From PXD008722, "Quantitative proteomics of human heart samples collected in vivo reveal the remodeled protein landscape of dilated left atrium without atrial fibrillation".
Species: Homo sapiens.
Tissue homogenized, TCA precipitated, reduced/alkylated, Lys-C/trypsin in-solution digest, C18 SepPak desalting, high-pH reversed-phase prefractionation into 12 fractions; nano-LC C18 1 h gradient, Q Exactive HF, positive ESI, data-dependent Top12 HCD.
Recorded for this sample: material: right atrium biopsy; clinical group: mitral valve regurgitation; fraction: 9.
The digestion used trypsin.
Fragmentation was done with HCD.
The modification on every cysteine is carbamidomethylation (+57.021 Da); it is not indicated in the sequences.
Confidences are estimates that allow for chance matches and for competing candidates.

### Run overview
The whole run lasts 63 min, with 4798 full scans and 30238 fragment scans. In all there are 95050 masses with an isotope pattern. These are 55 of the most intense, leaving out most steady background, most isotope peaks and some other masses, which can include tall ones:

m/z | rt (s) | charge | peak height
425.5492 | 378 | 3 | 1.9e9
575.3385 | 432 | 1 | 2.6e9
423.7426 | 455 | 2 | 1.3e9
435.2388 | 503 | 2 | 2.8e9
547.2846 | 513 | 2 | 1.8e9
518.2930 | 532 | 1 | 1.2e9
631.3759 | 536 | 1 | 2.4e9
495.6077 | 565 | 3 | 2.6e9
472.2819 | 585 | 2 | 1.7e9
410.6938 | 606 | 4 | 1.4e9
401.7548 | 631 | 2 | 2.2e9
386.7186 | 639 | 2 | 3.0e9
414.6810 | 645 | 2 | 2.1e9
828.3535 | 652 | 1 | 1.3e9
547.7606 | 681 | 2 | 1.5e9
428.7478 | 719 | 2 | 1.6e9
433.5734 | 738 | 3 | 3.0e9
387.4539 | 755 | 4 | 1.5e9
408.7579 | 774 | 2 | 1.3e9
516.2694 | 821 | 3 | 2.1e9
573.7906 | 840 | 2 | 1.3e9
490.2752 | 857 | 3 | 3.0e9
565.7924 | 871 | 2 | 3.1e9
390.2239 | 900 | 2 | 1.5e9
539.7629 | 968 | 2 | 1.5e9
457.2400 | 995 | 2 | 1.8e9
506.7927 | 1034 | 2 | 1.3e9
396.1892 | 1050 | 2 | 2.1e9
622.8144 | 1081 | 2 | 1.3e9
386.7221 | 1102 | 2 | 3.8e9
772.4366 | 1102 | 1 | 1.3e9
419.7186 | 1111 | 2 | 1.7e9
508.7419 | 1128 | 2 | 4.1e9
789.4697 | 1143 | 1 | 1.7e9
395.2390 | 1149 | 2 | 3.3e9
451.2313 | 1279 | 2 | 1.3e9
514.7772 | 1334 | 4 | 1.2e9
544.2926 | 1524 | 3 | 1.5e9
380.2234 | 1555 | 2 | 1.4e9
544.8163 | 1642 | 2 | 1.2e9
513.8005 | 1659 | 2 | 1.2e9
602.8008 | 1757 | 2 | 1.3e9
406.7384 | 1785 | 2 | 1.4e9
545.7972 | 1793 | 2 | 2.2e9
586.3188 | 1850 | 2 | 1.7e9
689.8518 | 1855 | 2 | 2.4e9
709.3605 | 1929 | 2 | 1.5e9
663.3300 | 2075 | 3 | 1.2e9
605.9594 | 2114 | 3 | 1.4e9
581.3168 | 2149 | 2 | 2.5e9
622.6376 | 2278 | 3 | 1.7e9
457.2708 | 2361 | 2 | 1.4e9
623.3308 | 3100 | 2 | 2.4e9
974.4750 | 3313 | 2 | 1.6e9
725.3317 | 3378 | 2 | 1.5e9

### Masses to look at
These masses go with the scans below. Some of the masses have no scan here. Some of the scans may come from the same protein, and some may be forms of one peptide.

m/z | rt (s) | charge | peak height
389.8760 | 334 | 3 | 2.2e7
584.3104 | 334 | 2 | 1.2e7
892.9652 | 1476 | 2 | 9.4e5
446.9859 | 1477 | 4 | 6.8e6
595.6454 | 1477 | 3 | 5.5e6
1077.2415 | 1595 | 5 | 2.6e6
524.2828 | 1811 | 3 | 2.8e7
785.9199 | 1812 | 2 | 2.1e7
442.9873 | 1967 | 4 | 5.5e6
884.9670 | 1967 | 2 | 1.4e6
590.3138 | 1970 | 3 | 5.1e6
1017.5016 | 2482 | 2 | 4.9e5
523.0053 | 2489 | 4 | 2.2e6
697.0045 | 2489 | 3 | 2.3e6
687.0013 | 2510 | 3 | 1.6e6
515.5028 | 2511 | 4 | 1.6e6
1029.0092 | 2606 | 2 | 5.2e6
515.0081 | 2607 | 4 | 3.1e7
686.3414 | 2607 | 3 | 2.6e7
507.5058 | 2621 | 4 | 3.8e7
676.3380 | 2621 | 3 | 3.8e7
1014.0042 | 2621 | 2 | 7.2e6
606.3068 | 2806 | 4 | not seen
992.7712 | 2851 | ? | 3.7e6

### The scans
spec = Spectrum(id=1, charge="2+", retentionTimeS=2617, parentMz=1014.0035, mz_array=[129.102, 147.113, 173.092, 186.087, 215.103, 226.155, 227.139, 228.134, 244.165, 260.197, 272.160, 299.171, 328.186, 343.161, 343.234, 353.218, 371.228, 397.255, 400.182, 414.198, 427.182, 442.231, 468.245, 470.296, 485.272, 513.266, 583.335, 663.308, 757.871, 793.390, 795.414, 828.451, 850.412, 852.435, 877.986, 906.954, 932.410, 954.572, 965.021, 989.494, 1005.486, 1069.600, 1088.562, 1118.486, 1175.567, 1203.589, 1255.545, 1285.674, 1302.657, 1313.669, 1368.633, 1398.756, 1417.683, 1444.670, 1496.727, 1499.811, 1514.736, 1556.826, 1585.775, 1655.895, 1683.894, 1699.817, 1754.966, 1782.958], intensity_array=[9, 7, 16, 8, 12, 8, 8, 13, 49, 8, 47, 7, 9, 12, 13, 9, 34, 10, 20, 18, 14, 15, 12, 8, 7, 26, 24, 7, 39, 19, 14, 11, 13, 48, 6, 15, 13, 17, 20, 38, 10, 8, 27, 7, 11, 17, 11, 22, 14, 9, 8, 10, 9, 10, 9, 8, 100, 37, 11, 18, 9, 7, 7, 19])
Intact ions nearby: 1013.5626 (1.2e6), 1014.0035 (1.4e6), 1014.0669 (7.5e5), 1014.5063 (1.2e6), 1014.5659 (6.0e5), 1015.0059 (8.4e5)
Matched peaks: y1 +K = 147.113, y2 +L = 260.197, y3 +H = 397.255, y4 +W = 583.335, y6 +PD = 795.414, y7 +G = 852.435, y8 +H = 989.494, y9 +V = 1088.562, y10 +D = 1203.589, y11 +V = 1302.657, y12 +D = 1417.683, y13 +P = 1514.736, y13 2+ = 757.871, y14 +A = 1585.775, y14 2+ = 793.390, y15 +N = 1699.817, y15 2+ = 850.412, y16 2+ +I = 906.954, b2 +VD = 215.103, b3 +I = 328.186, b4 +N = 442.231, b5 +A = 513.266, b11 = 1175.567, b14 +GPD = 1444.670, y1-H2O = 129.102, y13-H2O = 1496.727, a5 = 485.272, prec-NH3 2+ = 1005.486, internal-NA = 186.087, internal-IN = 228.134, internal-INA = 299.171, internal-DIN = 343.161, internal-DINA = 414.198, internal-PDVD = 427.182, internal-PDVDVH = 663.308
Call: VDINAPDVDVHGPDWHLK
Probability: 0.99
Source protein: Neuroblast differentiation-associated protein AHNAK (AHNAK, Q09666)

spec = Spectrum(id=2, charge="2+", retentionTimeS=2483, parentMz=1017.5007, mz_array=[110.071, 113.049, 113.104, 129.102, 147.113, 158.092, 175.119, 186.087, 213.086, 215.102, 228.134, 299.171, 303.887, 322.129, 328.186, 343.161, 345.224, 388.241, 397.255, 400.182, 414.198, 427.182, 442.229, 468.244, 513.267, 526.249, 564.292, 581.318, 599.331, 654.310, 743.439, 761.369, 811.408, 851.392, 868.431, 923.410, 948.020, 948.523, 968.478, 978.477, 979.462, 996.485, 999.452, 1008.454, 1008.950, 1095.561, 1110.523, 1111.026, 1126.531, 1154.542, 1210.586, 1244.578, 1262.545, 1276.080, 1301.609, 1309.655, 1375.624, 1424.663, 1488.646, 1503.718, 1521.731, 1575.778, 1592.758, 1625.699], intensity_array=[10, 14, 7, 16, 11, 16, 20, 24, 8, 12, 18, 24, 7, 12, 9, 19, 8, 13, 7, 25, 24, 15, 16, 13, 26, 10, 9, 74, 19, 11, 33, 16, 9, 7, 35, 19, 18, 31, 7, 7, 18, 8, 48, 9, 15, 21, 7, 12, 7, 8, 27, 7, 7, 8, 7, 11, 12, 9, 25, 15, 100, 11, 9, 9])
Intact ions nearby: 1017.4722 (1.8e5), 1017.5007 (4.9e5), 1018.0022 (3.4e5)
Matched peaks: y1 +K = 147.113, y3 +HL = 397.255, y4 +W[Oxidation] = 599.331, y6 +PD = 811.408, y7 +G = 868.431, y8 +Q = 996.485, y9 +V = 1095.561, y10 +D = 1210.586, y11 +V = 1309.655, y13 +PD = 1521.731, y13 2+ = 761.369, y14 +A = 1592.758, b2 +VD = 215.102, b3 +I = 328.186, b4 +N = 442.229, b5 +A = 513.267, y1-H2O = 129.102, y4-H2O = 581.318, y8-H2O = 978.477, y8-NH3 = 979.462, y13-H2O = 1503.718, internal-INA = 299.171, internal-DIN = 343.161, internal-DVQG = 400.182, internal-DINA = 414.198, internal-PDVD = 427.182, internal-PDVDV = 526.249, internal-PDVDVQ = 654.310, immonium H = 110.071
Call: VDINAPDVDVQGPDW[Oxidation]HLK
Probability: 0.90
Source protein: Neuroblast differentiation-associated protein AHNAK (AHNAK, Q09666)

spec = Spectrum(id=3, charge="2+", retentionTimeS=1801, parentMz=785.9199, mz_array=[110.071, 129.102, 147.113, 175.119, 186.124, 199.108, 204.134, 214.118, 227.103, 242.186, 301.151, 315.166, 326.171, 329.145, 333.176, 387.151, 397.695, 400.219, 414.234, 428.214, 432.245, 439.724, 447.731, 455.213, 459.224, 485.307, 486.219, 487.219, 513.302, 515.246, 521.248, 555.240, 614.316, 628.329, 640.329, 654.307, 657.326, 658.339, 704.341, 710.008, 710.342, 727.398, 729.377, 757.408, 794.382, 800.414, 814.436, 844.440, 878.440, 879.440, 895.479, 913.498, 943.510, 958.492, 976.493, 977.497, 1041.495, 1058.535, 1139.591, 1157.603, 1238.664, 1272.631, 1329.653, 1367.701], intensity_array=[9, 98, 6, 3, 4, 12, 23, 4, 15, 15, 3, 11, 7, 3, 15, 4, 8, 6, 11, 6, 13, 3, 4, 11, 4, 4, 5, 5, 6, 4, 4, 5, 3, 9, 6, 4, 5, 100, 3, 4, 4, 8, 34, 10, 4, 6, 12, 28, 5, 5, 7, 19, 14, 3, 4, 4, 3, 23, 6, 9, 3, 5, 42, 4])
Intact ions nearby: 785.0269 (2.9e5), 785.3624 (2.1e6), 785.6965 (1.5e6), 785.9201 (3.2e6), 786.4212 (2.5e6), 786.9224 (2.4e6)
Matched peaks: y1 +K = 147.113, y2 +G = 204.134, y3 +E = 333.176, y4 +V = 432.245, y6 +PE = 658.339, y7 +V = 757.408, y8 +S = 844.440, y9 +V = 943.510, y10 +D = 1058.535, y11 +V = 1157.603, y12 +D = 1272.631, y13 +G = 1329.653, y14 2+ +K = 729.377, b2 +IK = 242.186, b4 +GD = 414.234, b5 +V = 513.302, b6 +D = 628.329, b7 +V = 727.398, b8 +S = 814.436, b9 +V = 913.498, b11 +PE = 1139.591, b12 +V = 1238.664, b13 +E = 1367.701, y1-H2O = 129.102, y2-H2O = 186.124, y3-H2O = 315.166, y6-H2O = 640.329, b9-H2O = 895.479, a5 = 485.307, internal-PE-CO = 199.108, internal-PE = 227.103, internal-KGD = 301.151, internal-VPE = 326.171, internal-GDVD = 387.151, internal-KGDV = 400.219, internal-PEVE = 455.213
Call: IKGDVDVSVPEVEGK
Probability: 0.99
Source protein: Neuroblast differentiation-associated protein AHNAK (AHNAK, Q09666)

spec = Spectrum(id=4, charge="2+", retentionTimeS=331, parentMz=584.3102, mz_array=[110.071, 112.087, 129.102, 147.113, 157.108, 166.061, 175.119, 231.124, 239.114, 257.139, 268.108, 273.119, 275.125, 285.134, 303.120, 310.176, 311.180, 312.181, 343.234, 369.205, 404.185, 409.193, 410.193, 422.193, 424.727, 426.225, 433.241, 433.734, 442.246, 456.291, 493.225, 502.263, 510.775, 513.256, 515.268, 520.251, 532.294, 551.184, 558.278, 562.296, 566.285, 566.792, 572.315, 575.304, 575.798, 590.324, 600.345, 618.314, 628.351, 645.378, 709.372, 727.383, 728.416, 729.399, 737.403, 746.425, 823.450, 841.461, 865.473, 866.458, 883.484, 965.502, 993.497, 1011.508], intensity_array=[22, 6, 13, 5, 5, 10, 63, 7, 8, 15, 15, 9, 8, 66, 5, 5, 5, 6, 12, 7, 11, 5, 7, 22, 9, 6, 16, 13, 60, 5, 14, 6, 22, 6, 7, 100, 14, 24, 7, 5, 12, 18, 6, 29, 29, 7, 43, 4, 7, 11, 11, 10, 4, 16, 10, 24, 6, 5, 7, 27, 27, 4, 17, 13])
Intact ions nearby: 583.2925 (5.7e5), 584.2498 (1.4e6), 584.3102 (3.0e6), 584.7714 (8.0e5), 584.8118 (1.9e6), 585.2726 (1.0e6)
Matched peaks: y1 +R = 175.119, y5 = 532.294, y6 +I = 645.378, y7 +T = 746.425, y8 +H = 883.484, y8 2+ = 442.246, y9 2+ +H = 510.775, b2 +FH = 285.134, b3 +H = 422.193, b9 = 993.497, y1-H2O = 157.108, y5-NH3 = 515.268, y6-NH3 = 628.351, y7-H2O = 728.416, y7-NH3 = 729.399, y8-H2O = 865.473, y8-NH3 = 866.458, y8-H2O 2+ = 433.241, y8-NH3 2+ = 433.734, y9-NH3 2+ = 502.263, b3-H2O = 404.185, b5-H2O = 618.314, b8-H2O 2+ = 410.193, a2 = 257.139, a9 = 965.502, prec-H2O 2+ = 575.304, prec-NH3 2+ = 575.798, internal-HT = 239.114, internal-HH = 275.125, immonium H = 110.071, immonium R-NH3 = 112.087
Call: FHHTIGGSRR
Probability: 0.99
Source protein: Large ribosomal subunit protein eL15 (RPL15, P61313)

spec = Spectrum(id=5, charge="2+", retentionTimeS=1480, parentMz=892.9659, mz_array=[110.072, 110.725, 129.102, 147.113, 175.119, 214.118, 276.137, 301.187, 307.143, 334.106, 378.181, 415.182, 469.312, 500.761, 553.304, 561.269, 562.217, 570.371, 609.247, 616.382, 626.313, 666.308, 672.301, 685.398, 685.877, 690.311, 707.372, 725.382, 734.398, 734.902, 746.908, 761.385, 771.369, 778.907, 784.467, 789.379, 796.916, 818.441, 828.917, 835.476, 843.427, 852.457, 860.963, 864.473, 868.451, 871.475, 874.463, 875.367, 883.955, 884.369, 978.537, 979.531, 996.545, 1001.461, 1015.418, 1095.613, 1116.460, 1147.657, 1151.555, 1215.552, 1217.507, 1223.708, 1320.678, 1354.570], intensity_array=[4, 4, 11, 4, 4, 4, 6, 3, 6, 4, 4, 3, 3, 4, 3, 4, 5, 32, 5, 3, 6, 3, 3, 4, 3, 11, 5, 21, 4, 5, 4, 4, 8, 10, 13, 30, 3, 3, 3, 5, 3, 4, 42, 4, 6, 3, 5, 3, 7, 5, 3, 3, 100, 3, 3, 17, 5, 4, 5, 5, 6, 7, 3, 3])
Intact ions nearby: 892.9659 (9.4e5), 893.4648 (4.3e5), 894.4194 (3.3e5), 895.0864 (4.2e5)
Matched peaks: y1 +K = 147.113, y3 +GP = 301.187, y5 +IR = 570.371, y6 +D = 685.398, y7 +V = 784.467, y9 +PD = 996.545, y10 +V = 1095.613, y11 +K = 1223.708, y12 2+ +M[Oxidation] = 685.877, y14 2+ +GE = 778.907, y15 2+ +E = 843.427, b4 = 415.182, b5 +M[Oxidation] = 562.217, b6 +K = 690.311, b7 +V = 789.379, b9 +PD = 1001.461, b11 +VD = 1215.552, y1-H2O = 129.102, y9-H2O = 978.537, y14-CH4SO 2+ = 746.908, b6-CH4SO = 626.313, b6-H2O = 672.301, b7-CH4SO = 725.382, b7-H2O = 771.369, b11-CH4SO = 1151.555, a7 = 761.385, prec-CH4SO 2+ = 860.963, prec-H2O 2+ = 883.955, internal-M[Oxidation]K = 276.137, internal-GEM[Oxidation] = 334.106
Call: VEGEM[Oxidation]KVPDVDIRGPK
Probability: 0.99
Source protein: Neuroblast differentiation-associated protein AHNAK (AHNAK, Q09666)

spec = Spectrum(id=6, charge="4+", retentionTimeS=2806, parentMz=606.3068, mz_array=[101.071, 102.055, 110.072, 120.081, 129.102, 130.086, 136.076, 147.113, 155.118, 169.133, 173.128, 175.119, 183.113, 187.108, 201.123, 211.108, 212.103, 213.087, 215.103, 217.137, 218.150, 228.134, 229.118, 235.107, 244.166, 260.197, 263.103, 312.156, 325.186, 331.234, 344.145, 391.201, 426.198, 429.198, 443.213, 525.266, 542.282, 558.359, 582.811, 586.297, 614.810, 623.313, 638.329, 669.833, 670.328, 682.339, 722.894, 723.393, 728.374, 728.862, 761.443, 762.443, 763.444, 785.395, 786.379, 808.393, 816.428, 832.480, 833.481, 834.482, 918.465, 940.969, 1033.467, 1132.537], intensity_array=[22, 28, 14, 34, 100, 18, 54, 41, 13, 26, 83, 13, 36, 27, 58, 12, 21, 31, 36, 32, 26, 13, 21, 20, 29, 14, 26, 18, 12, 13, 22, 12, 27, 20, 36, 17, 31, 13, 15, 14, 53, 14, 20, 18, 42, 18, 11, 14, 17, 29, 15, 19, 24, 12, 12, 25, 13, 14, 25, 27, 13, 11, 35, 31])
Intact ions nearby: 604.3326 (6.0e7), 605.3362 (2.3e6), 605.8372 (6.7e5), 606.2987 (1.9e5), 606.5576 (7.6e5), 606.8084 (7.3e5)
Matched peaks: y1 +K = 147.113, y2 +P = 244.166, y3 +M[Oxidation] = 391.201, y9 2+ = 586.297, y10 2+ +G = 614.810, y12 2+ +VQ = 728.374, y13 2+ +N = 785.395, y16 2+ +PDV = 940.969, b2 +VD = 215.103, b4 +ID = 443.213, b5 +V = 542.282, y1-H2O = 129.102, y1-NH3 = 130.086, y10-CH4SO 2+ = 582.811, y11-H2O 2+ = 669.833, y11-NH3 2+ = 670.328, a2 = 187.108, internal-DVP = 312.156, internal-DID = 344.145, internal-PDVN = 426.198, internal-PDVNV = 525.266, immonium Q = 101.071, immonium H = 110.072
Call: VDIDVPDVNVQGPDW[Trp->Kynurenin]HLKM[Oxidation]PK
Probability: 0.80
Source protein: Neuroblast differentiation-associated protein AHNAK (AHNAK, Q09666), if the peptide is right

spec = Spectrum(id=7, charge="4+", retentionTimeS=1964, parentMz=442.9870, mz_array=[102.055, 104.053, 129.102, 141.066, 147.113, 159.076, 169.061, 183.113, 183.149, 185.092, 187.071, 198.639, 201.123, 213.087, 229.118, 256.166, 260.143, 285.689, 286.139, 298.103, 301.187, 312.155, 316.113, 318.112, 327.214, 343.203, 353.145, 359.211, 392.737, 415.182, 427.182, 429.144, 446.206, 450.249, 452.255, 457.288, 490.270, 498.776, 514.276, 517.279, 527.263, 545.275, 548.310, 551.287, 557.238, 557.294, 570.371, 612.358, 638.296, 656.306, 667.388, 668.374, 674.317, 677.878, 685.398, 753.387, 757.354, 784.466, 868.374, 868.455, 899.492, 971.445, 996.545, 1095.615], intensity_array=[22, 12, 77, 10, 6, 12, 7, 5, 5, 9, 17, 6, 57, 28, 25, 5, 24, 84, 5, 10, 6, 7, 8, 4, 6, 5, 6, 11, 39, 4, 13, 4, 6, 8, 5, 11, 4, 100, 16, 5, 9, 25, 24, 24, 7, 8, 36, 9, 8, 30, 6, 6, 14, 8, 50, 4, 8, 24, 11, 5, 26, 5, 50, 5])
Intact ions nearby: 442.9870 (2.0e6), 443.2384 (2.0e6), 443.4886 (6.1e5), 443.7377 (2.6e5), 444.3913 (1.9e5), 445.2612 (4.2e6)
Against scan 5, the neutral mass is about 16.00 Da lighter. The peaks in common include that scan's b4, y1, y3, y5, y6, y7, y9 and y10. Moved by the same mass, divided by the ion's charge: scan 5's b6 to 674.317, y12 2+ to 677.878.
Matched peaks: y1 +K = 147.113, y3 +GP = 301.187, y4 +R = 457.288, y5 +I = 570.371, y5 2+ = 285.689, y6 +D = 685.398, y6 2+ = 343.203, y7 +V = 784.466, y7 2+ = 392.737, y8 +D = 899.492, y8 2+ = 450.249, y9 +P = 996.545, y9 2+ = 498.776, y10 +V = 1095.615, y10 2+ = 548.310, y11 2+ +K = 612.358, y12 2+ +M = 677.878, y12 3+ = 452.255, y14 3+ +GE = 514.276, y15 3+ +E = 557.294, b2 +VE = 229.118, b3 +G = 286.139, b4 +E = 415.182, b6 +MK = 674.317, y1-H2O = 129.102, y6-H2O = 667.388, y6-NH3 = 668.374, b6-H2O = 656.306, a2 = 201.123, internal-EG-CO = 159.076, internal-EG-H2O = 169.061, internal-PD-CO = 185.092, internal-EG = 187.071, internal-PD = 213.087, internal-MK = 260.143, internal-EGE-H2O = 298.103, internal-VPD = 312.155, internal-EGE = 316.113, internal-GEM = 318.112, internal-IRG = 327.214, internal-MKV = 359.211, internal-PDVD = 427.182, internal-GEMK = 446.206, immonium E = 102.055, immonium M = 104.053
Call: VEGEMKVPDVDIRGPK
Probability: 0.99
Source protein: Neuroblast differentiation-associated protein AHNAK (AHNAK, Q09666)

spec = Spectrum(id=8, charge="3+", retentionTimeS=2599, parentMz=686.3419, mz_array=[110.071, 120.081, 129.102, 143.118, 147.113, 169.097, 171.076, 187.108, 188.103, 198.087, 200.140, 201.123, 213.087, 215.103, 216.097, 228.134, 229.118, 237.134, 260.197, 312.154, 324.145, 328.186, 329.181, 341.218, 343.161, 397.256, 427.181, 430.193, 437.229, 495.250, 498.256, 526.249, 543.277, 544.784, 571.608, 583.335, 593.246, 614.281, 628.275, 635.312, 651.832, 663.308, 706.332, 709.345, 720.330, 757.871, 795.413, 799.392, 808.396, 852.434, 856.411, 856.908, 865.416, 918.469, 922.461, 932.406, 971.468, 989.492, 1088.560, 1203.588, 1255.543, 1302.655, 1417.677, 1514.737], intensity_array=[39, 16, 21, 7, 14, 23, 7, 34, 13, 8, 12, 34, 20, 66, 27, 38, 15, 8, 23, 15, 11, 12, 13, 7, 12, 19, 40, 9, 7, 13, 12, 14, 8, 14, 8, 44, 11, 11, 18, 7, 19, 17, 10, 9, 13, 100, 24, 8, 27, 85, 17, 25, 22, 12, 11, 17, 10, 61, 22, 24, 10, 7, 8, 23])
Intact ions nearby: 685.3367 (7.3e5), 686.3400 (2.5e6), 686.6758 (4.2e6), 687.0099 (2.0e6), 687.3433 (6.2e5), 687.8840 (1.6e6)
Matched peaks: y1 +K = 147.113, y2 +L = 260.197, y3 +H = 397.256, y4 +W = 583.335, y6 +PD = 795.413, y7 +G = 852.434, y8 +H = 989.492, y8 2+ = 495.250, y9 +V = 1088.560, y9 2+ = 544.784, y10 +D = 1203.588, y11 +V = 1302.655, y11 2+ = 651.832, y12 +D = 1417.677, y12 2+ = 709.345, y13 +P = 1514.737, y13 2+ = 757.871, y14 2+ +T = 808.396, y15 2+ +N = 865.416, b2 +VD = 215.103, b3 +I = 328.186, b5 +NT = 543.277, y1-H2O = 129.102, y14-H2O 2+ = 799.392, y15-H2O 2+ = 856.411, y15-NH3 2+ = 856.908, b5-NH3 = 526.249, a2 = 187.108, internal-NT-CO = 188.103, internal-NT-H2O = 198.087, internal-IN-CO = 200.140, internal-DI-CO = 201.123, internal-PD = 213.087, internal-NT = 216.097, internal-IN = 228.134, internal-DI = 229.118, internal-VH = 237.134, internal-PDV = 312.154, internal-WH = 324.145, internal-INT = 329.181, internal-DIN = 343.161, internal-PDVD = 427.181, internal-WHL = 437.229, internal-PDVDVH = 663.308, immonium H = 110.071
Call: VDINTPDVDVHGPDWHLK
Probability: 0.99
Source protein: Neuroblast differentiation-associated protein AHNAK (AHNAK, Q09666)

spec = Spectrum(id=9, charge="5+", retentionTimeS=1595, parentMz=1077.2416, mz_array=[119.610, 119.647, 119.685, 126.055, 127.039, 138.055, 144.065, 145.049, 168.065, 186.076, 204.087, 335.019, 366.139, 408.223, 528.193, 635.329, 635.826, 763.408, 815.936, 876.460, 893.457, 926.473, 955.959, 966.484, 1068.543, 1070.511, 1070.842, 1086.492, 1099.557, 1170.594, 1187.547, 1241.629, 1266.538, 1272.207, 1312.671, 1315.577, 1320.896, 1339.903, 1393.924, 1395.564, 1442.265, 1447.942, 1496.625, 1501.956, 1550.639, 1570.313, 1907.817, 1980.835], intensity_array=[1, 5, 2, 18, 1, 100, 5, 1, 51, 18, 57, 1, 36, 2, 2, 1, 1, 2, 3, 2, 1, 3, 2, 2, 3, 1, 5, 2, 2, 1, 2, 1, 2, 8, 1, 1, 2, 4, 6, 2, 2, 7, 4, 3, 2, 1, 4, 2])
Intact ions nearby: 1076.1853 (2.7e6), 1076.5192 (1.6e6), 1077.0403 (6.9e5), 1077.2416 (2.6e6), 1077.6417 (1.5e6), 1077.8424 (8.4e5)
Matched peaks: none made
Call: no reliable match

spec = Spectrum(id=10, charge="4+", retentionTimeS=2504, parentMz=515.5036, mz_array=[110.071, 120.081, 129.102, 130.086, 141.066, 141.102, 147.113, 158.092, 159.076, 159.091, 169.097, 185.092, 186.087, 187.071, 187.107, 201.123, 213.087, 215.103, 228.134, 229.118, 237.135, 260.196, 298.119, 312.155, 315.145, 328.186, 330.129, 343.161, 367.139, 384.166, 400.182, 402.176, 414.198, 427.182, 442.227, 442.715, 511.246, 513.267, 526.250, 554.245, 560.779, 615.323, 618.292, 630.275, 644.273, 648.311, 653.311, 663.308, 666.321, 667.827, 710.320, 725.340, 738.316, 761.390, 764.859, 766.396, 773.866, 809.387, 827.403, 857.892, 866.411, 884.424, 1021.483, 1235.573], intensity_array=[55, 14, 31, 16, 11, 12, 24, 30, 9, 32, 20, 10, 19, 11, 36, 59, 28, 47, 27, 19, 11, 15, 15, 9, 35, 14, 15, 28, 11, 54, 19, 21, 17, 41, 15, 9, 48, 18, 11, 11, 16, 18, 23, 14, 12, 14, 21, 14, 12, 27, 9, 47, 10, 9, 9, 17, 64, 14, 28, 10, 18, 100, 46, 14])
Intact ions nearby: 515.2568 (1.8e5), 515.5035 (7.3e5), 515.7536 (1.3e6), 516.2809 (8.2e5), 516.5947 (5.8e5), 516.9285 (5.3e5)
Compared with scan 1, the neutral mass is about 31.99 Da heavier. The peaks in common include that scan's b2, b3, b4, b5, y1 and y2. Shifted by that mass: that scan's y4 to 615.323, y6 to 827.403, y7 to 884.424, y8 to 1021.483, y10 to 1235.573.
Matched peaks: y1 +K = 147.113, y2 +L = 260.196, y4 +W[Dioxidation]H = 615.323, y6 +PD = 827.403, y7 +G = 884.424, y7 2+ = 442.715, y8 +H = 1021.483, y8 2+ = 511.246, y9 2+ +V = 560.779, y10 +D = 1235.573, y10 2+ = 618.292, y11 2+ +V = 667.827, y13 2+ +PD = 773.866, y14 2+ +A = 809.387, y15 2+ +N = 866.411, b2 +VD = 215.103, b3 +I = 328.186, b4 +N = 442.227, b5 +A = 513.267, b7 +PD = 725.340, y1-H2O = 129.102, y1-NH3 = 130.086, y13-H2O 2+ = 764.859, y15-NH3 2+ = 857.892, a2 = 187.107, internal-AP-CO = 141.102, internal-NA-CO = 158.092, internal-AP = 169.097, internal-PD-CO = 185.092, internal-NA = 186.087, internal-DI-CO = 201.123, internal-PD = 213.087, internal-IN = 228.134, internal-DI = 229.118, internal-VH = 237.135, internal-PDV = 312.155, internal-DVD = 330.129, internal-DIN = 343.161, internal-DINA = 414.198, internal-PDVD = 427.182, internal-PDVDV = 526.250, internal-PDVDVH = 663.308, immonium H = 110.071, immonium W = 159.091
Call: VDINAPDVDVHGPDW[Dioxidation]HLK
Probability: 0.85
Source protein: Neuroblast differentiation-associated protein AHNAK (AHNAK, Q09666)

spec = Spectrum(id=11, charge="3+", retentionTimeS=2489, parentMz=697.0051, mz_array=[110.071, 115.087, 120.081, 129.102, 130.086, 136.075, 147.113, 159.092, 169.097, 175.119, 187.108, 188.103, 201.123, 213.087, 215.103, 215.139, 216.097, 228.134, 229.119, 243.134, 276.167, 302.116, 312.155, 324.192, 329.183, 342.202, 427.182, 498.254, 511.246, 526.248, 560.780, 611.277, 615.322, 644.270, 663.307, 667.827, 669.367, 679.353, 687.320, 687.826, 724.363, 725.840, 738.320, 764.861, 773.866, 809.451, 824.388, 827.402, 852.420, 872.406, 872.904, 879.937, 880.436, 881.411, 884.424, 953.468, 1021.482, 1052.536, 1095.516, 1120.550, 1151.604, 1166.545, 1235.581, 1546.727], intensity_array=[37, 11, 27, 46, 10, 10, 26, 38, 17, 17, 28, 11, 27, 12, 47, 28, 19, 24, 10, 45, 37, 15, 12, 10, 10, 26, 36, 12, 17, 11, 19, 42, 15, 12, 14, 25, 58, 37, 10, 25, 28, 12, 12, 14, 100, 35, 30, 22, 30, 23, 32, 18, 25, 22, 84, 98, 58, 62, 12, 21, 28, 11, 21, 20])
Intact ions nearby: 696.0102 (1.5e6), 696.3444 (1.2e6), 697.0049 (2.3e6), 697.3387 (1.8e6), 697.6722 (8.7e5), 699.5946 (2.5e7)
Compared with scan 8, this peptide measures about 31.99 Da heavier. Recurring here: that scan's b2 and y1. Shifted by that mass, divided by the ion's charge: that scan's y4 to 615.322, y6 to 827.402, y7 to 884.424, y8 to 1021.482, y8 2+ to 511.246.
Matched peaks: y1 +K = 147.113, y4 +W[Dioxidation]HL = 615.322, y6 +PD = 827.402, y7 +G = 884.424, y8 +H = 1021.482, y8 2+ = 511.246, y9 +V = 1120.550, y9 2+ = 560.780, y10 +D = 1235.581, y11 2+ +V = 667.827, y13 +PD = 1546.727, y13 2+ = 773.866, y14 2+ +T = 824.388, y15 2+ +N = 881.411, b2 +VD = 215.103, y1-H2O = 129.102, y1-NH3 = 130.086, y13-H2O 2+ = 764.861, y15-H2O 2+ = 872.406, y15-NH3 2+ = 872.904, b5-NH3 = 526.248, a2 = 187.108, internal-NT-CO = 188.103, internal-DI-CO = 201.123, internal-PD = 213.087, internal-NT = 216.097, internal-IN = 228.134, internal-DI = 229.119, internal-PDV = 312.155, internal-INT = 329.183, internal-PDVD = 427.182, internal-PDVDVH = 663.307, immonium H = 110.071, immonium W = 159.092
Call: VDINTPDVDVHGPDW[Dioxidation]HLK
Probability: 0.85
Source protein: Neuroblast differentiation-associated protein AHNAK (AHNAK, Q09666)

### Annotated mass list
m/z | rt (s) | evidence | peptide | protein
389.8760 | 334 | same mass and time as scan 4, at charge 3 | FHHTIGGSRR | RPL15
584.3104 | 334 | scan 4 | FHHTIGGSRR | RPL15
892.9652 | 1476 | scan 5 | VEGEM[Oxidation]KVPDVDIRGPK | AHNAK
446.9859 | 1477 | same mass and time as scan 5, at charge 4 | VEGEM[Oxidation]KVPDVDIRGPK | AHNAK
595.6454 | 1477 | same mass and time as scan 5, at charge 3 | VEGEM[Oxidation]KVPDVDIRGPK | AHNAK
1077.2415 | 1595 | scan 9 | unknown | -
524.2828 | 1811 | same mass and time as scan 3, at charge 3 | IKGDVDVSVPEVEGK | AHNAK
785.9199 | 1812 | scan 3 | IKGDVDVSVPEVEGK | AHNAK
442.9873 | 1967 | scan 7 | VEGEMKVPDVDIRGPK | AHNAK
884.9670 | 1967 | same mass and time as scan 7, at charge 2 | VEGEMKVPDVDIRGPK | AHNAK
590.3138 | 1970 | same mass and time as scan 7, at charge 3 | VEGEMKVPDVDIRGPK | AHNAK
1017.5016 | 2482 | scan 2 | VDINAPDVDVQGPDW[Oxidation]HLK | AHNAK
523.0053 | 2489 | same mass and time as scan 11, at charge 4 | VDINTPDVDVHGPDW[Dioxidation]HLK | AHNAK
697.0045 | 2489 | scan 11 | VDINTPDVDVHGPDW[Dioxidation]HLK | AHNAK
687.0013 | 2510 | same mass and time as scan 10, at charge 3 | VDINAPDVDVHGPDW[Dioxidation]HLK | AHNAK
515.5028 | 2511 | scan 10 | VDINAPDVDVHGPDW[Dioxidation]HLK | AHNAK
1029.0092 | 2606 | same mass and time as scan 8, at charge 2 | VDINTPDVDVHGPDWHLK | AHNAK
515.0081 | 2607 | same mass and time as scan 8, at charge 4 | VDINTPDVDVHGPDWHLK | AHNAK
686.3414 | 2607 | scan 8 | VDINTPDVDVHGPDWHLK | AHNAK
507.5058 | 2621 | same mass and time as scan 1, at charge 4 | VDINAPDVDVHGPDWHLK | AHNAK
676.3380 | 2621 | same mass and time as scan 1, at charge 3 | VDINAPDVDVHGPDWHLK | AHNAK
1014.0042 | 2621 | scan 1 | VDINAPDVDVHGPDWHLK | AHNAK
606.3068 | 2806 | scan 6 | VDIDVPDVNVQGPDW[Trp->Kynurenin]HLKM[Oxidation]PK (uncertain) | AHNAK, if the peptide is right
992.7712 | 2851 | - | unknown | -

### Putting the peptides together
- Scans 1, 2, 3, 5, 7, 8, 10 and 11: 5 peptides of Neuroblast differentiation-associated protein AHNAK (AHNAK, Q09666). These scans cover residues 2209-2224, 2467-2481, 3132-3149, 3584-3601 and 4762-4779 of its 5890 residues. Scan 6 may belong here too.